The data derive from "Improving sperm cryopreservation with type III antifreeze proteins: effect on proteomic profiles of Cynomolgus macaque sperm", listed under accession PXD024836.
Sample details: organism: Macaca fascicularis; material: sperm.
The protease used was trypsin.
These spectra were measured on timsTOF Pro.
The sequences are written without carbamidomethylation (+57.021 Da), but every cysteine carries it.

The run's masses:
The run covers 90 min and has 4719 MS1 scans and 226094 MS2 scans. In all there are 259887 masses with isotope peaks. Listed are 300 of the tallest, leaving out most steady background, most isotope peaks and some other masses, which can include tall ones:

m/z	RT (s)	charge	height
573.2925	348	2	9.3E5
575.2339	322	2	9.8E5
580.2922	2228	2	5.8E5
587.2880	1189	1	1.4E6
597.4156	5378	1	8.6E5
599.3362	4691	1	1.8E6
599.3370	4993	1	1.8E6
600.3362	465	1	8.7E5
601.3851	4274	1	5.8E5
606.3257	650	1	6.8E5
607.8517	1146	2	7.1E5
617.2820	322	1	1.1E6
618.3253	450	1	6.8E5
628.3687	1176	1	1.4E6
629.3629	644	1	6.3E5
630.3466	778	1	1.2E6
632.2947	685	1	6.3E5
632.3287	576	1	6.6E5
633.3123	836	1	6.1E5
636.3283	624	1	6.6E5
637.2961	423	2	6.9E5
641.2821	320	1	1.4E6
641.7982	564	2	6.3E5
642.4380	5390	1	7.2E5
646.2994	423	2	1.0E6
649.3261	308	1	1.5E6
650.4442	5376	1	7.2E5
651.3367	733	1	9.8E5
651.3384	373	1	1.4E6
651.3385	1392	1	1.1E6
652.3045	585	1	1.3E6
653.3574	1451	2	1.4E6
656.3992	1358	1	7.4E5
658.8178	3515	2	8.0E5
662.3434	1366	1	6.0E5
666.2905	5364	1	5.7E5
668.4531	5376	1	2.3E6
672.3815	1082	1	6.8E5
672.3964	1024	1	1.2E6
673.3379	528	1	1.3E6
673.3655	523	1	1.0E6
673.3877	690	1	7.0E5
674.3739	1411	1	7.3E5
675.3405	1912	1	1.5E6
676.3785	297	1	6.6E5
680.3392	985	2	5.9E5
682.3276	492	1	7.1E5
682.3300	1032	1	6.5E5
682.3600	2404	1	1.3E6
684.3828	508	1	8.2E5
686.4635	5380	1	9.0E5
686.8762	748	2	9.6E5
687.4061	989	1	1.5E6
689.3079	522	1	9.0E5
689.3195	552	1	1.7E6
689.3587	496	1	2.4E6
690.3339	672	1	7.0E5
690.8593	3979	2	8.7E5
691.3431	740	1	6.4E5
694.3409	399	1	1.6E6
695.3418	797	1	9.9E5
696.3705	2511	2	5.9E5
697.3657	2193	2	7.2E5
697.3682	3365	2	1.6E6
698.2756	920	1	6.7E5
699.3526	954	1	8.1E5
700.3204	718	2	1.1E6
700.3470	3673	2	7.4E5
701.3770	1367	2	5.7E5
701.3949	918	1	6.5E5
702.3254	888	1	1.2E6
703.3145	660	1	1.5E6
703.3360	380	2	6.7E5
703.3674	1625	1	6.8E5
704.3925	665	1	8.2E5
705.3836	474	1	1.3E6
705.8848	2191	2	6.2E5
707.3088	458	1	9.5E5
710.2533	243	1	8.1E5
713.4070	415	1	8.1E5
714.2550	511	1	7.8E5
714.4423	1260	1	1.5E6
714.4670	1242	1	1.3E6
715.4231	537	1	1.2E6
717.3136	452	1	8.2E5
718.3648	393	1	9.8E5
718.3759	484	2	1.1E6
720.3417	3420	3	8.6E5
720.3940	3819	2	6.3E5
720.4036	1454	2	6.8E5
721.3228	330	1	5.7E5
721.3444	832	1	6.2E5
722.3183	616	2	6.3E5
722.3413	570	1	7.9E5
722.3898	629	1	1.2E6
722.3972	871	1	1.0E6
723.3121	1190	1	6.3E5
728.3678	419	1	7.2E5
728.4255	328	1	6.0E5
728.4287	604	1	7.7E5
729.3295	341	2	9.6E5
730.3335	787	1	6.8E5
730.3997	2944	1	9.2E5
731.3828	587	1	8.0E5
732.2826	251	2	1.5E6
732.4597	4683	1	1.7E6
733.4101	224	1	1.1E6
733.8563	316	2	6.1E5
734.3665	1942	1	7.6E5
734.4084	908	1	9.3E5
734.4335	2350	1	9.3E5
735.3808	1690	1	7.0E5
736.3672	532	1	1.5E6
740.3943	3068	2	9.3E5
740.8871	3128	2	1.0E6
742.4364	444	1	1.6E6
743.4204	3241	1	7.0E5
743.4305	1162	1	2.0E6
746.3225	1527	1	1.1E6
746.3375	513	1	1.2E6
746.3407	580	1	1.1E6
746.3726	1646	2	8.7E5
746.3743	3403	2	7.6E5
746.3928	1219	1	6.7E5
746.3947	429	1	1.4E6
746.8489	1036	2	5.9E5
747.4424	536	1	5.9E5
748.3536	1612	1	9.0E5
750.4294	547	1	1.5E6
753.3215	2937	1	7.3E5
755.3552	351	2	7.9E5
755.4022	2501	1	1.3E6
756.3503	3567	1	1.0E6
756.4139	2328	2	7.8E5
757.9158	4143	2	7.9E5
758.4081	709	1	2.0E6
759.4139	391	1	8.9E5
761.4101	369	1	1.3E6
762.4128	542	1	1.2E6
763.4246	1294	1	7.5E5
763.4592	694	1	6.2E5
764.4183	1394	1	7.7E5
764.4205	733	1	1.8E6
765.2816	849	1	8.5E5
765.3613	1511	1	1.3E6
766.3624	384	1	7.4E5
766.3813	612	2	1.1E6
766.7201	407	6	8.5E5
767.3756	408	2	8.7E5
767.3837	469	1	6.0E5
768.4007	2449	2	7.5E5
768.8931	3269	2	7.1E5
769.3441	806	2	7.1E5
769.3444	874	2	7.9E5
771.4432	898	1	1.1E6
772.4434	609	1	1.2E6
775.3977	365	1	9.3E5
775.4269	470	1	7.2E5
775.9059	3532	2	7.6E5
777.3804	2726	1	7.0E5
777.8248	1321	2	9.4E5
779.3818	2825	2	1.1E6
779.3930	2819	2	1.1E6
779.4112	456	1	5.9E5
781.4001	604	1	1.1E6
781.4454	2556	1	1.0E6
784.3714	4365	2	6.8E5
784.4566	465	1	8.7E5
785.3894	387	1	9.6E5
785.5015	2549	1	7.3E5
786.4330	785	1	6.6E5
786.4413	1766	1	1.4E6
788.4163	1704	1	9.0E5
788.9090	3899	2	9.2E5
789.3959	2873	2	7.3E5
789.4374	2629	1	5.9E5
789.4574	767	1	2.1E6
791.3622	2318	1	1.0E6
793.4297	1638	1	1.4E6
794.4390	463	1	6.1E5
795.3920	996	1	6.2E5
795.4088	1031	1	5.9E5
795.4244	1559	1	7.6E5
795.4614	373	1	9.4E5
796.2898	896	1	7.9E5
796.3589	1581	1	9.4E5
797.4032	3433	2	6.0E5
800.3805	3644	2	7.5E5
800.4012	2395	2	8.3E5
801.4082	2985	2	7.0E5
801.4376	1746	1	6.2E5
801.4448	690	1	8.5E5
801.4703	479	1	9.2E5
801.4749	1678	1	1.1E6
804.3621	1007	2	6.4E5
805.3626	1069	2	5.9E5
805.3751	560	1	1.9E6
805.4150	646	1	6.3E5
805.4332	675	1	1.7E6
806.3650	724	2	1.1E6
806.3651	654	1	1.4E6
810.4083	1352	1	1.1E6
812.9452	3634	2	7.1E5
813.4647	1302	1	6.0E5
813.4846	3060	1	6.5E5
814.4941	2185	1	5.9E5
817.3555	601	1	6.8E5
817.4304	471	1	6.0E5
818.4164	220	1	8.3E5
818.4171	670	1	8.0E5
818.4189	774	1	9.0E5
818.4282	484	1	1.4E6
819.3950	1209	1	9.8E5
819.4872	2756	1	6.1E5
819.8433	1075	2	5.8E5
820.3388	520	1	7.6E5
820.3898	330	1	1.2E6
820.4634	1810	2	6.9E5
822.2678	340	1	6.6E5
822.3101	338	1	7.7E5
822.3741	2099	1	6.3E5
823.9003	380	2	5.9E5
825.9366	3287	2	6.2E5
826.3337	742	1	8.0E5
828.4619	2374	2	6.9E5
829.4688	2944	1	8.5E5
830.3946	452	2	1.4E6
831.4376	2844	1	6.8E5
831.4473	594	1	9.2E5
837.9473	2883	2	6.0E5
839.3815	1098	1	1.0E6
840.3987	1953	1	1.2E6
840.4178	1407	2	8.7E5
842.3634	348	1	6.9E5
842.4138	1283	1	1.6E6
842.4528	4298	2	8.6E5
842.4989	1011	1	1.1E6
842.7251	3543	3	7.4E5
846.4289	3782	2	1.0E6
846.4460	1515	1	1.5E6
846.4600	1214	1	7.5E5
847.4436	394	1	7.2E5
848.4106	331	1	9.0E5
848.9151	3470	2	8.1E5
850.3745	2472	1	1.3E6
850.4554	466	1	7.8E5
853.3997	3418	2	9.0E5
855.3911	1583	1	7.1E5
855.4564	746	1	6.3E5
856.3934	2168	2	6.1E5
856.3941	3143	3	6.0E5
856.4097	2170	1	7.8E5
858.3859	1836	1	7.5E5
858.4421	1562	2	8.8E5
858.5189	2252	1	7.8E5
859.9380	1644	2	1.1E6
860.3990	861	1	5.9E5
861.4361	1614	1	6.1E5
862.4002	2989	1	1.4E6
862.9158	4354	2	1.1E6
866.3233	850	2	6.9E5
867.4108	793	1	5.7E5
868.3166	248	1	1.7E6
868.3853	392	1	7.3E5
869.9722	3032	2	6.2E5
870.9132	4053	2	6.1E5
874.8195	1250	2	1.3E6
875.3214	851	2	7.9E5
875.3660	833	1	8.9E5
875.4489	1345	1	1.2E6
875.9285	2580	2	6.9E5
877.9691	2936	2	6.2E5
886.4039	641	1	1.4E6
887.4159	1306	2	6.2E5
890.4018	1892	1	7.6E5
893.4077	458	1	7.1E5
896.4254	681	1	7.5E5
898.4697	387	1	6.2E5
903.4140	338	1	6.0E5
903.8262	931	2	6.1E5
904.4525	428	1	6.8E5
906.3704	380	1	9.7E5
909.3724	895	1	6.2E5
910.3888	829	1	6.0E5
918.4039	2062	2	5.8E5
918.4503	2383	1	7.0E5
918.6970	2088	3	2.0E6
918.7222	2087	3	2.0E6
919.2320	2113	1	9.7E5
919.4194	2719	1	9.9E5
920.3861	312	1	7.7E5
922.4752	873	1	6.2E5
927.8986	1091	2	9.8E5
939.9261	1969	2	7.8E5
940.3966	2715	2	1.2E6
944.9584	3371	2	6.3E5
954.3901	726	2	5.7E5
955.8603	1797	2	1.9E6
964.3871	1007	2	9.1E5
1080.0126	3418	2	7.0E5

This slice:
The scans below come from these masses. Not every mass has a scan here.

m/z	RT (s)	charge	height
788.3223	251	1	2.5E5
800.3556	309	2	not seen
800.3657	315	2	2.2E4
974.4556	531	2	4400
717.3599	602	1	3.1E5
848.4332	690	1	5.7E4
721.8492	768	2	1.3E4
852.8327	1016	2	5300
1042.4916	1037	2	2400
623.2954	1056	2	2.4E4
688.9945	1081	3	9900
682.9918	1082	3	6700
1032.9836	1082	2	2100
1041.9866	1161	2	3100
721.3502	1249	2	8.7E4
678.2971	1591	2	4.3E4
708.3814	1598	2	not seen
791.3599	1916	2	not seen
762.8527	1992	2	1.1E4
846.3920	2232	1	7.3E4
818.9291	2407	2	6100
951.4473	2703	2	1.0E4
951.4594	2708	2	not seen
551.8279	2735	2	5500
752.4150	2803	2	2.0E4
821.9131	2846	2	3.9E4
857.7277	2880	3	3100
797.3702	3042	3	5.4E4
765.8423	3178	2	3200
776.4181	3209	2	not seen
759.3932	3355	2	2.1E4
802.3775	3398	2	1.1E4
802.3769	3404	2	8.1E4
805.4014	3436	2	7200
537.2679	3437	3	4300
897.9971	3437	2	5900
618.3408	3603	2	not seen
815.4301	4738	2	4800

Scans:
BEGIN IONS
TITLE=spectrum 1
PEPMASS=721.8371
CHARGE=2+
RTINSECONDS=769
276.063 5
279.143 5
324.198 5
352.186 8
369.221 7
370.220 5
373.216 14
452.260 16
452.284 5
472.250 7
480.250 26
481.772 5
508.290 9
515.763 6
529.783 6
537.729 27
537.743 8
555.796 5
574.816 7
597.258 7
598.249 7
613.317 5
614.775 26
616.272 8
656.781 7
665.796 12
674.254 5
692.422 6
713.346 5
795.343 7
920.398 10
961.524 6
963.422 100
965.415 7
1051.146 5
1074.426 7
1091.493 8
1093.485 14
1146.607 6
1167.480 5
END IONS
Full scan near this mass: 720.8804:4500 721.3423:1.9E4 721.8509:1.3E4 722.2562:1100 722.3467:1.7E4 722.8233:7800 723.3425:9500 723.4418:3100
Top candidate: LTHQPACFDTPR [very likely]
Identified fragments: y_3 (373.216); y_6 (795.343); y_8 (963.422); y_9 (1091.493); y_10++ (614.775); b_4 (480.250); y_9-NH3++ (537.743); y_11-NH3++ (656.781); a_3 (324.198); a_4 (452.260); prec-NH3++ (713.346)

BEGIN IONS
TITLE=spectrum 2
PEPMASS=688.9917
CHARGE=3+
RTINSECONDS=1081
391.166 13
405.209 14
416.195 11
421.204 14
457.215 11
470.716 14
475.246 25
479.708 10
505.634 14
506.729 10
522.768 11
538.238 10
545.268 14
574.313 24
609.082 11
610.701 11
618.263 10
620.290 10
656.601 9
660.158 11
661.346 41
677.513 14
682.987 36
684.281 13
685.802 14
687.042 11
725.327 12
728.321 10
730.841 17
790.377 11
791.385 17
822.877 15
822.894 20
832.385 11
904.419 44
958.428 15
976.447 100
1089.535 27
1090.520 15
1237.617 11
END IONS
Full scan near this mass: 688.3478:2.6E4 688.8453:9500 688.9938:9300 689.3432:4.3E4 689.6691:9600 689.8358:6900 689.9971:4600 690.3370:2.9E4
Top candidate: EKYPSHSFIGEESVAAGEK [very likely]
Identified fragments: y_5 (475.246); y_6 (574.313); y_7 (661.346); y_8 (790.377); y_14++ (730.841); y_16++ (822.894); y_17++ (904.419); b_3 (421.204); b_8 (976.447); b_9 (1089.535); b_9++ (545.268); b_6-NH3 (725.327); b_8-H2O (958.428); b_15-NH3++ (822.877); prec-H2O+++ (682.987); int(SFIG) (405.209)

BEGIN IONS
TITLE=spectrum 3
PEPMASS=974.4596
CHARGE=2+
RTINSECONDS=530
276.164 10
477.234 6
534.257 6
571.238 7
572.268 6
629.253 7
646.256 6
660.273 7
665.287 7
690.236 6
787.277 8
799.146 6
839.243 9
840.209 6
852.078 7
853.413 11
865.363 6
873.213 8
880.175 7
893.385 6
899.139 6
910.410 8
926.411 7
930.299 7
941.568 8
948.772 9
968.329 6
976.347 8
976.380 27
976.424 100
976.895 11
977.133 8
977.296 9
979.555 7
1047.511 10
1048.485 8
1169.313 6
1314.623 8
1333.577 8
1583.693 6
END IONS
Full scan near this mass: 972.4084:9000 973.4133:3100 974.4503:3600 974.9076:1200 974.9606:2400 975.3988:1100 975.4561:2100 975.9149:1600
Top candidate: KEDGSEVGVGGAQVTGSNTR [very likely]
Identified fragments: y_2 (276.164); y_4 (477.234); y_5 (534.257); y_11 (1047.511); y_19++ (910.410); b_6 (646.256)

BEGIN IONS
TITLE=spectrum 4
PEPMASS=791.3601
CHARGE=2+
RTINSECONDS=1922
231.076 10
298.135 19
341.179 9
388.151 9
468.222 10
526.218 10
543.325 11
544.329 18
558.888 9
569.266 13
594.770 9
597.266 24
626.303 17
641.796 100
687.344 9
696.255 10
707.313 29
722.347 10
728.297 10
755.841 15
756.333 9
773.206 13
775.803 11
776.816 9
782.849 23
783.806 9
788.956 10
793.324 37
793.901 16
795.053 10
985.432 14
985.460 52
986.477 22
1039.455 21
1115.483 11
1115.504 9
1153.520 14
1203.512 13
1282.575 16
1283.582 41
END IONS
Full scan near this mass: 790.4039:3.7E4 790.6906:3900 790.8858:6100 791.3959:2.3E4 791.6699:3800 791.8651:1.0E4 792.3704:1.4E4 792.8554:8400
Top candidate: APMPAEPFDNTTYK [very likely]
Identified fragments: y_5 (626.303); y_8 (985.460); y_11 (1282.575); y_11++ (641.796); y_12++ (707.313); y_13++ (755.841); b_5 (468.222); b_6 (597.266); a_6 (569.266); prec-NH3++ (782.849); int(PAE) (298.135)

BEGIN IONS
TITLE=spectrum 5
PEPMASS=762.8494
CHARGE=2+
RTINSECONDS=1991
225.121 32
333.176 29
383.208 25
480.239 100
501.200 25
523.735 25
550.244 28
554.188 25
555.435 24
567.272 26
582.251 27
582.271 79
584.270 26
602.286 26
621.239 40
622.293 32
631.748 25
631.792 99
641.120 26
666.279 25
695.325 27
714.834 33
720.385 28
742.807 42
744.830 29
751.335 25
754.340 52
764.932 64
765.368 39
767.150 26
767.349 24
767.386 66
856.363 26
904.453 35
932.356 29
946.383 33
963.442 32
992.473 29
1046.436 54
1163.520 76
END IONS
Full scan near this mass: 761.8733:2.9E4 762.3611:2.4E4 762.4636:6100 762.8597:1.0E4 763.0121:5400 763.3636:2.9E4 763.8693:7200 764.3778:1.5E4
Top candidate: DFVGDSHSSIFDAK [likely]
Identified fragments: y_3 (333.176); y_4 (480.239); y_7 (767.386); y_8 (904.453); y_11 (1163.520); y_11++ (582.271); y_12++ (631.792); b_6 (621.239); b_9 (932.356); prec-NH3++ (754.340)

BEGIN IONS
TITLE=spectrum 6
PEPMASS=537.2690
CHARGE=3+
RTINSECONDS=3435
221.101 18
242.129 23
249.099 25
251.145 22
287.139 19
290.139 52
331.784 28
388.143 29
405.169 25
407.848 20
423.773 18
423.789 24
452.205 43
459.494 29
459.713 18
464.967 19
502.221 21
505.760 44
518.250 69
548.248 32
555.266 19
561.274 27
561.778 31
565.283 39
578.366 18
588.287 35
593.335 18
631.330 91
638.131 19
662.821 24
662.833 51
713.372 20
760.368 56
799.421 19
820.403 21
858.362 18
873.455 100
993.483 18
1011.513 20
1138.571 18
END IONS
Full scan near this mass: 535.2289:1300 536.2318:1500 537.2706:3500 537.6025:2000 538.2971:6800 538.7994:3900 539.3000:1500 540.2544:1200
Top candidate: WVWQHLELIDDR [near certain]
Identified fragments: y_2 (290.139); y_3 (405.169); y_4 (518.250); y_5 (631.330); y_6 (760.368); y_7 (873.455); y_8++ (505.760); y_9 (1138.571); y_10++ (662.833); y_3-NH3 (388.143); y_8-NH3 (993.483); y_9-NH3++ (561.274); int(WQHL) (565.283); y_9-NH3++ 13C (561.778)

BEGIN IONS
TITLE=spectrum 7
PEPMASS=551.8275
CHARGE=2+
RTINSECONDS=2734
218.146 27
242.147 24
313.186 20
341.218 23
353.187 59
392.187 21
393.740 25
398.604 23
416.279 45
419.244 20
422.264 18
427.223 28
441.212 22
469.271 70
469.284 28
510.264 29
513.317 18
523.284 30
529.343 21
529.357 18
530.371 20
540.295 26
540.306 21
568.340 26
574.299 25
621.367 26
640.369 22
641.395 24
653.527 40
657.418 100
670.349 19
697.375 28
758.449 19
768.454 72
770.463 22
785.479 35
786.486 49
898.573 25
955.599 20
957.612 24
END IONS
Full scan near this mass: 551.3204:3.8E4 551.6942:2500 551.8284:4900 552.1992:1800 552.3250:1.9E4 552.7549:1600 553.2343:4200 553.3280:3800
Top candidate: FGLQQLVVAK [near certain]
Identified fragments: y_2 (218.146); y_4 (416.279); y_5 (529.357); y_6 (657.418); y_7 (785.479); y_8 (898.573); y_9 (955.599); b_5 (574.299); b_6-NH3 (670.349); b_7-H2O (768.454); int(GLQQ) (427.223); int(QQLV) (469.271)

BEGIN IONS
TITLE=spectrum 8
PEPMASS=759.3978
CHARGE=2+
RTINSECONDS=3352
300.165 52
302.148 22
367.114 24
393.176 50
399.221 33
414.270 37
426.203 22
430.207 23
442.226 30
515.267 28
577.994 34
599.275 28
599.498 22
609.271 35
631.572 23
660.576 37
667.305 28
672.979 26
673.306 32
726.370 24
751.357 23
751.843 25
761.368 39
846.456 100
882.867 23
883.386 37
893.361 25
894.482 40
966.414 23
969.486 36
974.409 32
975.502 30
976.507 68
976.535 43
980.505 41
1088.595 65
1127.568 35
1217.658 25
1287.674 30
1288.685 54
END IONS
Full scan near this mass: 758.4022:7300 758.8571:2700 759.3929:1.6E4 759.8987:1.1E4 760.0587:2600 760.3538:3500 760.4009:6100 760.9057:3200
Top candidate: VMAGALEGDIFIGPK [very likely]
Identified fragments: y_4 (414.270); y_8 (846.456); y_9 (975.502); y_10 (1088.595); y_13 (1287.674); b_3 (302.148); b_5 (430.207)

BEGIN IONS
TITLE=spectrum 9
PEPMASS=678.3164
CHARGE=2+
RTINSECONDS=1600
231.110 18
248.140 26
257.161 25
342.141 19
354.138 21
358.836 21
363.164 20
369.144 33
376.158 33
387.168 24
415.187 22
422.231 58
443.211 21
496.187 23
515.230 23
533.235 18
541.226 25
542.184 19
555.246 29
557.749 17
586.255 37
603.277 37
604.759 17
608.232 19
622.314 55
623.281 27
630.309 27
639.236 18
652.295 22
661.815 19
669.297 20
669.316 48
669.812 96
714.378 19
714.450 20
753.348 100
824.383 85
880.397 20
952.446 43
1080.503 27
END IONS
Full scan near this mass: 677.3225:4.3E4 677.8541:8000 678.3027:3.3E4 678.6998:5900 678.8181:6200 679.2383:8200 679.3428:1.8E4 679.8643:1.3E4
Top candidate: QFQQAMAEFQK [near certain]
Identified fragments: y_3 (422.231); y_5 (622.314); y_6 (753.348); y_7 (824.383); y_8 (952.446); y_9 (1080.503); b_5 (603.277); b_3-NH3 (387.168); b_4-NH3 (515.230); b_5-NH3 (586.255); a_2 (248.140); prec-H2O++ (669.316); prec-NH3++ (669.812)

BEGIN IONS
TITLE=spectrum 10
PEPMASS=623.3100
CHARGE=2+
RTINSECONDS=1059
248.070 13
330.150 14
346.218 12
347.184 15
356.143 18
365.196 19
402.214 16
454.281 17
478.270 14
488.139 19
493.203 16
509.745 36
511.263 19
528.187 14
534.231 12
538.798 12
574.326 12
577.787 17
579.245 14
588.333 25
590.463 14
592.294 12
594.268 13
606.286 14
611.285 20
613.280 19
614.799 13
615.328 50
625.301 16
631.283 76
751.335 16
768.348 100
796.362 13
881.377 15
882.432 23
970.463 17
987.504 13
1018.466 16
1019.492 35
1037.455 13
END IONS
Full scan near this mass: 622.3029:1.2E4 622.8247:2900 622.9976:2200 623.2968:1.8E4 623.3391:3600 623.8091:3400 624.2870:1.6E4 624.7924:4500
Top candidate: NIHLHPEEEK [near certain]
Identified fragments: y_4 (534.231); y_5 (631.283); y_6 (768.348); y_8 (1018.466); y_8++ (509.745); b_3 (365.196); b_4 (478.270); b_5 (615.328); b_8 (970.463); y_5-H2O (613.280); b_3-H2O (347.184); prec-NH3++ (614.799); int(PEE) (356.143)

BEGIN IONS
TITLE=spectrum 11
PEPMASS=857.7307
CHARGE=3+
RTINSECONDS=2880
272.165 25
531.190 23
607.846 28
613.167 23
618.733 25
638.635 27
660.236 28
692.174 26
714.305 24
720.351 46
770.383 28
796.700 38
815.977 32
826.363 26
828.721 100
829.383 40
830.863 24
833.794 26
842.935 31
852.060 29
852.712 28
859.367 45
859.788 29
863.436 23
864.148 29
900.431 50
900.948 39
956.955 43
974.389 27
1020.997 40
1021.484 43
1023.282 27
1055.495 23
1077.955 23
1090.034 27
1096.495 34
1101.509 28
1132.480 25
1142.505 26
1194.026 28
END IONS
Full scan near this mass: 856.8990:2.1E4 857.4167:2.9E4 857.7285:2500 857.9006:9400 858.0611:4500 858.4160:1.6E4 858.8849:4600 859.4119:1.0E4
Top candidate: SPWCQNPYVSAHPYCPLIEPR [toss-up]
Identified fragments: y_12++ (720.351); y_16++ (956.955); y_17++ (1020.997); y_20+++ (828.721); b_9 (1132.480); b_12++ (714.305); prec-NH3+++ (852.060)

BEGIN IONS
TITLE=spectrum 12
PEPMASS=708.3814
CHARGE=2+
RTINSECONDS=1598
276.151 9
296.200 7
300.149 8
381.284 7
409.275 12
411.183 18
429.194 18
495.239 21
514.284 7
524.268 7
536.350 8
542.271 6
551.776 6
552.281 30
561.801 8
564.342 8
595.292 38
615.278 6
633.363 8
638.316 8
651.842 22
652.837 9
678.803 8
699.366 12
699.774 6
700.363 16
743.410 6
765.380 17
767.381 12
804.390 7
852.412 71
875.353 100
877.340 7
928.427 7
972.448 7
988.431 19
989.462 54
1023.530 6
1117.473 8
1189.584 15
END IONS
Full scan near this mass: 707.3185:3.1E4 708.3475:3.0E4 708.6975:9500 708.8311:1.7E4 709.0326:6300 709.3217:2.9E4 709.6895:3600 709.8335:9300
Top candidate: IISIHSQVFESR [near certain]
Identified fragments: y_6 (765.380); y_7 (852.412); y_8 (989.462); y_8++ (495.239); y_9++ (551.776); y_10 (1189.584); y_10++ (595.292); y_11++ (651.842); b_5 (564.342); y_8-NH3 (972.448); b_3-H2O (296.200); b_4-H2O (409.275); b_6-H2O (633.363); a_5 (536.350); prec-H2O++ (699.366)
Likely also present: EGLELPEDEEEK [z=2] - y_2 (276.151); b_4 (429.194); y_7 (875.353); y_8 (988.431); y_9 (1117.473)

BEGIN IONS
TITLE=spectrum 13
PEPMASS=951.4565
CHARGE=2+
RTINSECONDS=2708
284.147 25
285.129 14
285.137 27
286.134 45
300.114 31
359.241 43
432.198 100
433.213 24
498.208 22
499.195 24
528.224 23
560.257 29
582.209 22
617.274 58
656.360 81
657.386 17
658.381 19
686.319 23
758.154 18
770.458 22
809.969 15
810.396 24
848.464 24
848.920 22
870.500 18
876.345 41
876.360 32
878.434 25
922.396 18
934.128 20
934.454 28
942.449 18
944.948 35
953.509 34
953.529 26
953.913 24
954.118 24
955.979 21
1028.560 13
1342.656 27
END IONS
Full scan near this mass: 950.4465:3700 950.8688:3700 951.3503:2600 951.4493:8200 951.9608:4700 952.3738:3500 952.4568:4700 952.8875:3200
Top candidate: FHFQGPCGTTLPEALAR [near certain]
Identified fragments: y_3 (359.241); y_6 (656.360); y_8 (870.500); y_10 (1028.560); y_13 (1342.656); b_2 (285.137); b_3 (432.198); b_4 (560.257); b_5 (617.274); y_9-H2O (953.529); prec-H2O++ (942.449)

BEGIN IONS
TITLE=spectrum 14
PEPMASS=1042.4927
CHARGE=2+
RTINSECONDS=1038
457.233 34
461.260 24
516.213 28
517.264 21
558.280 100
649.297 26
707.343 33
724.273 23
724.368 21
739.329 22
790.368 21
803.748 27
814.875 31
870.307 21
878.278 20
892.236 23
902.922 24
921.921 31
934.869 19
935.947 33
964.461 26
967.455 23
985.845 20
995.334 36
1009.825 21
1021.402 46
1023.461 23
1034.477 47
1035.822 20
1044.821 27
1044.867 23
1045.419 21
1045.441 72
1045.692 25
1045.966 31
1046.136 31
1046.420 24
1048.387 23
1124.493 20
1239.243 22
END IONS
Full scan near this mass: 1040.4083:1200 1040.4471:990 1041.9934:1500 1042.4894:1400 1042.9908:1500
Top candidate: no reliable match

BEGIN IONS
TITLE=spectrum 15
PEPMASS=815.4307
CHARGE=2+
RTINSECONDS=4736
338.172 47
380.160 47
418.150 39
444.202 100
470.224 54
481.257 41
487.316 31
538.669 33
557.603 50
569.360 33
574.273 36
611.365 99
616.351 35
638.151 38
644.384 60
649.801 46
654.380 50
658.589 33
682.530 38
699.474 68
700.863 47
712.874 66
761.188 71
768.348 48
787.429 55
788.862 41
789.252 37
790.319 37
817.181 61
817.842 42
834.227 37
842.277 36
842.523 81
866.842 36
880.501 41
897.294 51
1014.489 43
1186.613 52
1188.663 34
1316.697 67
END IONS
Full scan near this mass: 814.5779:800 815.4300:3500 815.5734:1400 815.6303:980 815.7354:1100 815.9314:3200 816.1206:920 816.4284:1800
Top candidate: NSIESAADLLEQIVK [toss-up]
Identified fragments: y_4 (487.316); y_7 (842.523); b_4 (444.202)

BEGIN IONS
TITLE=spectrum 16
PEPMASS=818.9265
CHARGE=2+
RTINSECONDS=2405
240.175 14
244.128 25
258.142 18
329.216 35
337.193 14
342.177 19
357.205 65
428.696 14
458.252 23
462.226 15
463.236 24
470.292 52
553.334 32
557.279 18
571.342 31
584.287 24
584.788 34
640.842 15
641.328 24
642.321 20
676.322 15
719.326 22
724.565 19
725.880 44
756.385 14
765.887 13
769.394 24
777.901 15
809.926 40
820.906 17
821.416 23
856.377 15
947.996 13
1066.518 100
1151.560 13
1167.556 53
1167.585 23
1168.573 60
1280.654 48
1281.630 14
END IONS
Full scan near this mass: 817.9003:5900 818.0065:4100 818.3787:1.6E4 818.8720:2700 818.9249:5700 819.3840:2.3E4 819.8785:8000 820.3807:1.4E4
Top candidate: VSGIITPIHEQWEK [near certain]
Identified fragments: y_3 (462.226); y_5 (719.326); y_6 (856.377); y_8 (1066.518); y_9 (1167.585); y_9++ (584.287); y_10 (1280.654); y_10++ (640.842); y_12++ (725.880); y_13++ (769.394); b_3 (244.128); b_4 (357.205); b_5 (470.292); b_6 (571.342); y_2-H2O (258.142); b_6-H2O (553.334); a_4 (329.216); prec-H2O++ (809.926); y_9++ 13C (584.788)

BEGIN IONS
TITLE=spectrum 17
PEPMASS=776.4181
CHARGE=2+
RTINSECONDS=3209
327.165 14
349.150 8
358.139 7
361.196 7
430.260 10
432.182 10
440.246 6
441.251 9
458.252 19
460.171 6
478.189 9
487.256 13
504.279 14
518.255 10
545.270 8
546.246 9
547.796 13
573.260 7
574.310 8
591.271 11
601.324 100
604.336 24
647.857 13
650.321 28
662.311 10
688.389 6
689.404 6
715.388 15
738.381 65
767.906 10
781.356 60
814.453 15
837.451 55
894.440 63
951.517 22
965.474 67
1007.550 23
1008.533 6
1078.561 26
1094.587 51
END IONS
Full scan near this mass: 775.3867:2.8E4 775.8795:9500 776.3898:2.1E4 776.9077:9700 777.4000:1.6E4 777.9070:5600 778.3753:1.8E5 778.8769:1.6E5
Top candidate: unknown

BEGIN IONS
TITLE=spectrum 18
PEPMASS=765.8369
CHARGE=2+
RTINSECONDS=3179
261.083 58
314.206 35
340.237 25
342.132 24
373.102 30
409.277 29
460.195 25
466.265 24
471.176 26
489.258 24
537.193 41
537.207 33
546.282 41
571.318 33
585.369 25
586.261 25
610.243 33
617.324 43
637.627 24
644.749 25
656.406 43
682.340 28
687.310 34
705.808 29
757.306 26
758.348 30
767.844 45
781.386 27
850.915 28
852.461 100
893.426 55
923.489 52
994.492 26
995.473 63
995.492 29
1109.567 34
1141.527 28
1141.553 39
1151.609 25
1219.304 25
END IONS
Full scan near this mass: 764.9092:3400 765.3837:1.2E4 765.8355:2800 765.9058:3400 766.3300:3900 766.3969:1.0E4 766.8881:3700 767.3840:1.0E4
Top candidate: MEEFTEFAELER [very likely]
Identified fragments: y_4 (546.282); y_5 (617.324); y_7 (893.426); y_8 (994.492); y_9 (1141.553); b_4 (537.207); y_8 13C (995.492)

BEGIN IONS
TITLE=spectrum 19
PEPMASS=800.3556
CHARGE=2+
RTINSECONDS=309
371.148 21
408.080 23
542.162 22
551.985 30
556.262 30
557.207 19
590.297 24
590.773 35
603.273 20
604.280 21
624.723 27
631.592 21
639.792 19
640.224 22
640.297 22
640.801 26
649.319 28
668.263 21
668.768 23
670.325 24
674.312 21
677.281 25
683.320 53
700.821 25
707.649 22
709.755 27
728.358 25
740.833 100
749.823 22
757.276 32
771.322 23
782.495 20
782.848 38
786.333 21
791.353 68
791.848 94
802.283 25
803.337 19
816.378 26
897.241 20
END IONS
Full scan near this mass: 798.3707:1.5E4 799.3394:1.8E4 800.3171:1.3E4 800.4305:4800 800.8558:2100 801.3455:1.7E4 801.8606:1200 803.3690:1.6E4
Top candidate: KGPASDTASPTGHASDT [toss-up]
Identified fragments: b_6 (556.262); b_8 (728.358); b_13++ (604.280); b_14++ (639.792); b_15++ (683.320); b_16++ (740.833); b_7-NH3 (640.297); b_15-H2O++ (674.312); prec-H2O++ (791.353); prec-NH3++ (791.848)

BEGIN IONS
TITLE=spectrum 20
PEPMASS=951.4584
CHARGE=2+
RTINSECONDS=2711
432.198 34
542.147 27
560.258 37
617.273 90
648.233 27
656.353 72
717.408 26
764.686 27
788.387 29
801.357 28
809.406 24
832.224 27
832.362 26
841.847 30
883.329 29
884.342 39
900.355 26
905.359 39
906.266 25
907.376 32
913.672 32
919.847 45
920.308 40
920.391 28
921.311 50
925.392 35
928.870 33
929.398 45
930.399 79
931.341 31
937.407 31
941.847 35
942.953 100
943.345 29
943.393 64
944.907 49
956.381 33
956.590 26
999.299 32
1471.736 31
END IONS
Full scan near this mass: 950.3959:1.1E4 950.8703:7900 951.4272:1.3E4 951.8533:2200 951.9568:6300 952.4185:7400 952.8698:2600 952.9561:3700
Same precursor as scan 13 and at about the same time. Recurring here: scan 13's b_3, b_4 and b_5.
Top candidate: FHFQGPCGTTLPEALAR [very likely]
Identified fragments: y_15++ (809.406); b_3 (432.198); b_4 (560.258); b_5 (617.273); prec-NH3++ (942.953)

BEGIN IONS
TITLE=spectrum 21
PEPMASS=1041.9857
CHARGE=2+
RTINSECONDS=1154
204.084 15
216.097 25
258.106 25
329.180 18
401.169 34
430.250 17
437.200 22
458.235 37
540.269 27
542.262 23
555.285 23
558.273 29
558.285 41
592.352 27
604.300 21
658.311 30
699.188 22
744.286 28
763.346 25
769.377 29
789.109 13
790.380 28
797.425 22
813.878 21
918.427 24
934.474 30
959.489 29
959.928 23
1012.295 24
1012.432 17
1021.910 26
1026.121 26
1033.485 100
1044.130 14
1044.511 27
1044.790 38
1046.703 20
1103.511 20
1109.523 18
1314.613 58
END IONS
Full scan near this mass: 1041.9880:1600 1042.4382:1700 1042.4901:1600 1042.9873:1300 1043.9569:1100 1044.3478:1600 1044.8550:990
Top candidate: SQIQTPNPNQGQWSGQNAK [near certain]
Identified fragments: y_6 (604.300); y_7 (790.380); y_8 (918.427); y_10 (1103.511); y_12 (1314.613); y_14++ (763.346); y_15++ (813.878); b_2 (216.097); b_3 (329.180); b_5 (558.285); b_7 (769.377); b_5-H2O (540.269); prec-NH3++ (1033.485)

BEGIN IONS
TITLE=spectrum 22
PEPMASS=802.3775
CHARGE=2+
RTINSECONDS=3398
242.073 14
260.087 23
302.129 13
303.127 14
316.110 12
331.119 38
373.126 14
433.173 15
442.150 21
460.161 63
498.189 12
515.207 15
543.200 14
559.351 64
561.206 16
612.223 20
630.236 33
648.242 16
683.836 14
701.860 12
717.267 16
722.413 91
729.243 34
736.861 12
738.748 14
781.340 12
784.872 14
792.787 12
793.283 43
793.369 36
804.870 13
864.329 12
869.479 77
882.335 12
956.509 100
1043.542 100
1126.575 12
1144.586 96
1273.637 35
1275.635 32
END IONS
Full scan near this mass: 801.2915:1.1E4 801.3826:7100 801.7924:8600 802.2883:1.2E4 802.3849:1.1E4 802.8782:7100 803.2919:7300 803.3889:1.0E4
Top candidate: DSGAETSSFYSALLR [near certain]
Identified fragments: y_5 (559.351); y_6 (722.413); y_7 (869.479); y_8 (956.509); y_9 (1043.542); y_10 (1144.586); y_11 (1273.637); b_3 (260.087); b_4 (331.119); b_5 (460.161); b_6 (561.206); b_7 (648.242); b_9 (882.335); y_10-H2O (1126.575); b_3-H2O (242.073); b_5-H2O (442.150); b_6-H2O (543.200); b_7-H2O (630.236); b_8-H2O (717.267); b_9-H2O (864.329); a_4 (303.127); prec-H2O++ (793.369); int(AET) (302.129)

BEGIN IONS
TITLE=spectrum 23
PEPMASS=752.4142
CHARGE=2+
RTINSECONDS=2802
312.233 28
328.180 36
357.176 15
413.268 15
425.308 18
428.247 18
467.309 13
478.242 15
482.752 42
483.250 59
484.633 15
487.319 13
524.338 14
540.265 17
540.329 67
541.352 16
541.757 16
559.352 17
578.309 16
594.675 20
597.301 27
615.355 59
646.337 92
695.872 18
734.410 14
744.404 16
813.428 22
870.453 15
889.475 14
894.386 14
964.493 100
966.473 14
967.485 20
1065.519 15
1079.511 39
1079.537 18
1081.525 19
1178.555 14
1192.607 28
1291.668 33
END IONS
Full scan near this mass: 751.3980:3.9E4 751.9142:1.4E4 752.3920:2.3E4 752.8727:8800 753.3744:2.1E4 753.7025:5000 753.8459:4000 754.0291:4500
Top candidate: LVVLDPDHPLMVR [near certain]
Identified fragments: y_5 (615.355); y_8 (964.493); y_8++ (482.752); y_9 (1079.537); y_9++ (540.265); y_10 (1192.607); y_11 (1291.668); y_11++ (646.337); y_12++ (695.872); b_3 (312.233); b_4 (425.308); b_5 (540.329); b_8 (889.475); b_7-H2O (734.410)

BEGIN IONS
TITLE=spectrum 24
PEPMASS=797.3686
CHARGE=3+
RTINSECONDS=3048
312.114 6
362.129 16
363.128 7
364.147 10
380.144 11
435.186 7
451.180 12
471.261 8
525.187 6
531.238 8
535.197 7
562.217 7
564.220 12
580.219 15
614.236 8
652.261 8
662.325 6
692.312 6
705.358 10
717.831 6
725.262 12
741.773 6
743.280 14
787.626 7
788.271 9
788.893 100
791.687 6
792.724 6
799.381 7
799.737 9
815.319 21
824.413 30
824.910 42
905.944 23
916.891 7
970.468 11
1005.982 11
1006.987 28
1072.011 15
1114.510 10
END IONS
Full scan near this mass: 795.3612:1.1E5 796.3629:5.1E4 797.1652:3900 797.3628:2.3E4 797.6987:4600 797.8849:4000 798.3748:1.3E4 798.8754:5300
Top candidate: YSEAEYAPPIYIAEMEKEEK [very likely]
Identified fragments: y_5 (662.325); y_13++ (788.893); y_14++ (824.413); y_15++ (905.944); y_16++ (970.468); y_17++ (1005.982); b_3 (380.144); b_4 (451.180); b_5 (580.219); b_6 (743.280); b_3-H2O (362.129); b_5-H2O (562.217); b_6-H2O (725.262); prec-NH3+++ (791.687); int(AEY) (364.147); int(AEYA) (435.186); y_14++ 13C (824.910)

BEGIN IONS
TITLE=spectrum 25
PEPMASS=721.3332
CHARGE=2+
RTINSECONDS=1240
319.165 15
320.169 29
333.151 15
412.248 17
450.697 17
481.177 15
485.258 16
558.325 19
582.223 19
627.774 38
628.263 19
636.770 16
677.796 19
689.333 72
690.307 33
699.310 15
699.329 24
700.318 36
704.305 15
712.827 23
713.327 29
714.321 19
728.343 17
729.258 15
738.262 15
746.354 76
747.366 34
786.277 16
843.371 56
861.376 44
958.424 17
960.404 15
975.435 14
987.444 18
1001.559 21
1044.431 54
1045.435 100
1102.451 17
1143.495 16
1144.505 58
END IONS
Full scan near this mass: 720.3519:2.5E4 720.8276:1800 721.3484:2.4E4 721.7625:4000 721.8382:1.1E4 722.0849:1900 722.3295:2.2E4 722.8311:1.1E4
Top candidate: GIQVSNN[-17.0265]GPCLGSR [toss-up]
Identified fragments: y_6 (689.333); y_7 (746.354); y_8 (843.371); y_7-H2O (728.343); y_12-NH3++ (627.774); prec-NH3++ (712.827); prec-NH3++ 13C (713.327)

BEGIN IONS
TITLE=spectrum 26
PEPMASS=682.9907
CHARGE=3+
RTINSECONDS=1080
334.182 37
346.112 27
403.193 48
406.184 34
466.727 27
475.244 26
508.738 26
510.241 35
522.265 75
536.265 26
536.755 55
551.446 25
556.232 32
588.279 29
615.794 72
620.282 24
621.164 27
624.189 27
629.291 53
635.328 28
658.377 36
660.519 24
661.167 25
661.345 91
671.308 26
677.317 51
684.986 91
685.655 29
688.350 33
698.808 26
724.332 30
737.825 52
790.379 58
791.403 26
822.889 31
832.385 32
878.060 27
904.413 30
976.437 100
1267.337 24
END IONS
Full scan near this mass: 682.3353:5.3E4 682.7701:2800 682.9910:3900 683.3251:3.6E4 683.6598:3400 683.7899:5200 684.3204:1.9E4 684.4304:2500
Top candidate: [-18.0106]-EKYPSHSFIGEESVAAGEK [long shot]
Identified fragments: y_5 (475.244); y_7 (661.345); y_8 (790.379); y_10 (976.437); y_16++ (822.889); y_17++ (904.413); b_3 (403.193); b_6 (724.332); b_7++ (406.184); b_9++ (536.265); b_11++ (629.291); y_11-NH3++ (536.755); b_11-H2O++ (620.282); prec-NH3+++ (677.317)

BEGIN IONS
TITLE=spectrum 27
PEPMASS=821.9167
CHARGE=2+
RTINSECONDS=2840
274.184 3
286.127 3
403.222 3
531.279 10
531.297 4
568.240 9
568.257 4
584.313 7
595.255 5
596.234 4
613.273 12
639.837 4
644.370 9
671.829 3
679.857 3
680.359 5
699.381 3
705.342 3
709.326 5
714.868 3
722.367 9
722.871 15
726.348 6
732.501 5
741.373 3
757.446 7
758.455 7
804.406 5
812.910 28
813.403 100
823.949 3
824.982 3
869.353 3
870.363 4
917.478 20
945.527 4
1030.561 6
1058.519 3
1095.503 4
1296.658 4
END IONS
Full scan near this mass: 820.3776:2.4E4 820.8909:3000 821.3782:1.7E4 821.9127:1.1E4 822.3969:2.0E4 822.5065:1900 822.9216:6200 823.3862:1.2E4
Top candidate: QAFEHLCLLQEVR [near certain]
Identified fragments: y_2 (274.184); y_3 (403.222); y_4 (531.279); y_5 (644.370); y_6 (757.446); y_7 (917.478); y_8 (1030.561); y_9++ (584.313); y_10 (1296.658); y_11++ (722.367); b_6 (726.348); b_5-H2O (595.255); b_5-NH3 (596.234); b_6-NH3 (709.326); b_7-NH3 (869.353); prec-H2O++ (812.910); prec-NH3++ (813.403); y_11++ 13C (722.871)

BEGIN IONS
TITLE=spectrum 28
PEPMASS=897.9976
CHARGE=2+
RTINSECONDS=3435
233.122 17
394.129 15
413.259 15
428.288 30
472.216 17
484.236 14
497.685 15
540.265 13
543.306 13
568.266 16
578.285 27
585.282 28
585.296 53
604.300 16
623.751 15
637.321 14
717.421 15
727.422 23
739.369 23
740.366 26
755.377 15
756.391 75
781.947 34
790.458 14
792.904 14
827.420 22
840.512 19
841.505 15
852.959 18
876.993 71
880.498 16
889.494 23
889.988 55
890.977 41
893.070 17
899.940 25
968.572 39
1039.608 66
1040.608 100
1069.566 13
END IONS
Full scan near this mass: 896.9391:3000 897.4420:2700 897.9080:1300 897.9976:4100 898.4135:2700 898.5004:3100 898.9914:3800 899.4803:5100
Top candidate: TNQQLK[+43.0058]AQLEGIIAPK [very likely]
Identified fragments: y_4 (428.288); y_7 (727.422); y_8 (840.512); y_9 (968.572); y_10 (1039.608); y_14++ (790.458); b_4 (472.216); b_5 (585.296); b_6 (756.391); b_7 (827.420); y_13-H2O++ (717.421); y_14-NH3++ (781.947); b_5-NH3 (568.266); b_6-NH3 (739.369); prec-NH3++ (889.494)

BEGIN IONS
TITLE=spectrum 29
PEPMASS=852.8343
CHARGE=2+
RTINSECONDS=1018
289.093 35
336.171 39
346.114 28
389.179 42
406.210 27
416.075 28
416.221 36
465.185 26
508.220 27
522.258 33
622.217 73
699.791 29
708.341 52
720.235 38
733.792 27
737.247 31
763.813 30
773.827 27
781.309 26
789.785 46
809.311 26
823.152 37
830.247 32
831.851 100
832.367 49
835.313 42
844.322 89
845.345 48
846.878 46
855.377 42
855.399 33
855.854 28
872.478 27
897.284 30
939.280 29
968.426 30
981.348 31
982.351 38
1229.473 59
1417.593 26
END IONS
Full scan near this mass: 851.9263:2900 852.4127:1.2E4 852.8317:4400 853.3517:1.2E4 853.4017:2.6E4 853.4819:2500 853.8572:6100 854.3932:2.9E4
Top candidate: CQGFEDCSSIESSAK [likely]
Identified fragments: y_9 (968.426); b_2 (289.093); b_3 (346.114); b_5 (622.217); b_6 (737.247); b_7 (897.284); y_13-H2O++ (699.791); y_14-H2O++ (763.813); prec-NH3++ (844.322)

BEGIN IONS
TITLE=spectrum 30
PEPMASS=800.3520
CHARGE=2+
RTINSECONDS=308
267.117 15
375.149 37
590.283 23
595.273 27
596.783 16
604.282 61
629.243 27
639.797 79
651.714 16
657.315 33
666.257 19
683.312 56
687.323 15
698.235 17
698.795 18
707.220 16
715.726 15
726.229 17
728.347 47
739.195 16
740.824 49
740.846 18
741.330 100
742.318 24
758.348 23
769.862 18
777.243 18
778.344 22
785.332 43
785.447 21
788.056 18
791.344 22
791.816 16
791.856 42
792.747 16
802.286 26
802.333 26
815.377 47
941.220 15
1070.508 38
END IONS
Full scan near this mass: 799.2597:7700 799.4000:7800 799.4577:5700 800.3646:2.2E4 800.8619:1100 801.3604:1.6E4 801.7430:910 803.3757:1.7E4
Top candidate: KGPASDTASPTGHASDT [near certain]
Identified fragments: y_8 (785.332); b_7 (657.315); b_8 (728.347); b_9 (815.377); b_12 (1070.508); b_13++ (604.282); b_14++ (639.797); b_15++ (683.312); b_16++ (740.824); y_4-H2O (375.149); y_15-H2O++ (698.795); b_13-H2O++ (595.273); prec-H2O++ (791.344); prec-NH3++ (791.856)

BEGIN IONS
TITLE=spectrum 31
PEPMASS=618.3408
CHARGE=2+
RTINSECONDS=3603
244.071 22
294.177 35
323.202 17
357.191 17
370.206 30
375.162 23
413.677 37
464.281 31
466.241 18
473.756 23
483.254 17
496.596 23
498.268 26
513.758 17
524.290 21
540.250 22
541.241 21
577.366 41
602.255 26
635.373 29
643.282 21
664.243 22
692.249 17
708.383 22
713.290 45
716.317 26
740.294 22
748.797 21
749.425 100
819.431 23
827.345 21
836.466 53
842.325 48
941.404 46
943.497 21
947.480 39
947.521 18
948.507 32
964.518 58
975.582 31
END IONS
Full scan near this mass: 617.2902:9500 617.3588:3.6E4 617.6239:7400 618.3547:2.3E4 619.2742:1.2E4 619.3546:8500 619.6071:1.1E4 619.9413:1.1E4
Top candidate: GTIQQMIGIFK [near certain]
Identified fragments: y_2 (294.177); y_4 (464.281); y_5 (577.366); y_7 (836.466); y_8 (964.518); y_7-NH3 (819.431); y_8-NH3 (947.480); int(IQQ) (370.206)

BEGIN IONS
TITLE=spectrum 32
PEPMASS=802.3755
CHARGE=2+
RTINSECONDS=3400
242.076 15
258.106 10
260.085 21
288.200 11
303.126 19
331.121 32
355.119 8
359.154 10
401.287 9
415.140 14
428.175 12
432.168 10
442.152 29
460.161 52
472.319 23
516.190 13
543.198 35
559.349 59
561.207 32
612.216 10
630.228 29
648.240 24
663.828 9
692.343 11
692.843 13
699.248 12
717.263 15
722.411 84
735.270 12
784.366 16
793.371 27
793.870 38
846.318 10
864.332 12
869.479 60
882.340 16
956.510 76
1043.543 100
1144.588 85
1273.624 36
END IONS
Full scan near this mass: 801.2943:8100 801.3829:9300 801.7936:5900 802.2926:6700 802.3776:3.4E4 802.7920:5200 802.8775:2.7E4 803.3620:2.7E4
The same precursor as scan 22 and at about the same time. The peaks in common include scan 22's b_9, y_5, y_6, y_7, y_8, y_9, y_10 and y_11.
Top candidate: DSGAETSSFYSALLR [near certain]
Identified fragments: y_2 (288.200); y_4 (472.319); y_5 (559.349); y_6 (722.411); y_7 (869.479); y_8 (956.510); y_9 (1043.543); y_10 (1144.588); y_11 (1273.624); b_3 (260.085); b_4 (331.121); b_5 (460.161); b_6 (561.207); b_7 (648.240); b_8 (735.270); b_9 (882.340); y_12-H2O++ (663.828); y_13-H2O++ (692.343); b_3-H2O (242.076); b_5-H2O (442.152); b_6-H2O (543.198); b_7-H2O (630.228); b_8-H2O (717.263); b_9-H2O (864.332); a_4 (303.126); a_5 (432.168); prec-H2O++ (793.371); int(GAE) (258.106); int(GAET) (359.154); y_13-H2O++ 13C (692.843); prec-H2O++ 13C (793.870)

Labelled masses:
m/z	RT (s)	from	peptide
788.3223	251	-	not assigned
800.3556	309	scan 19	KGPASDTASPTGHASDT (only a guess)
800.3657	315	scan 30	KGPASDTASPTGHASDT
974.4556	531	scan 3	KEDGSEVGVGGAQVTGSNTR
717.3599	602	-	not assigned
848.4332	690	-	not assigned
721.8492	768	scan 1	LTHQPACFDTPR
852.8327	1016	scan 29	CQGFEDCSSIESSAK (uncertain)
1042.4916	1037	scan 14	not assigned
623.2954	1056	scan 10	NIHLHPEEEK
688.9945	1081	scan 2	EKYPSHSFIGEESVAAGEK
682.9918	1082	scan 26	[-18.0106]-EKYPSHSFIGEESVAAGEK (only a guess)
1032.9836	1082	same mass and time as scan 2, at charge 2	EKYPSHSFIGEESVAAGEK
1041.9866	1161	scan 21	SQIQTPNPNQGQWSGQNAK
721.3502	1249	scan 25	GIQVSNN[-17.0265]GPCLGSR (only a guess)
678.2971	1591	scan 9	QFQQAMAEFQK
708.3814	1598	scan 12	IISIHSQVFESR
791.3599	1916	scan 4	APMPAEPFDNTTYK
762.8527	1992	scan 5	DFVGDSHSSIFDAK (uncertain)
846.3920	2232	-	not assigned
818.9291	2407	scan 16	VSGIITPIHEQWEK
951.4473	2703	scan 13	FHFQGPCGTTLPEALAR
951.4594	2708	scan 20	FHFQGPCGTTLPEALAR
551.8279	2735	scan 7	FGLQQLVVAK
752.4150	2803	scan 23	LVVLDPDHPLMVR
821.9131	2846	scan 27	QAFEHLCLLQEVR
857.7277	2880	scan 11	SPWCQNPYVSAHPYCPLIEPR (uncertain)
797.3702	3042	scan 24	YSEAEYAPPIYIAEMEKEEK
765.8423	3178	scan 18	MEEFTEFAELER
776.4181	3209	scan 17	not assigned
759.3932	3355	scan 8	VMAGALEGDIFIGPK
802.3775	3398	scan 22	DSGAETSSFYSALLR
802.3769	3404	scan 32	DSGAETSSFYSALLR
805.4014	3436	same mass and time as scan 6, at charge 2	WVWQHLELIDDR
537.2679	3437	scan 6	WVWQHLELIDDR
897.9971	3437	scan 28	TNQQLK[+43.0058]AQLEGIIAPK
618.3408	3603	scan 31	GTIQQMIGIFK
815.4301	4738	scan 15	NSIESAADLLEQIVK (uncertain)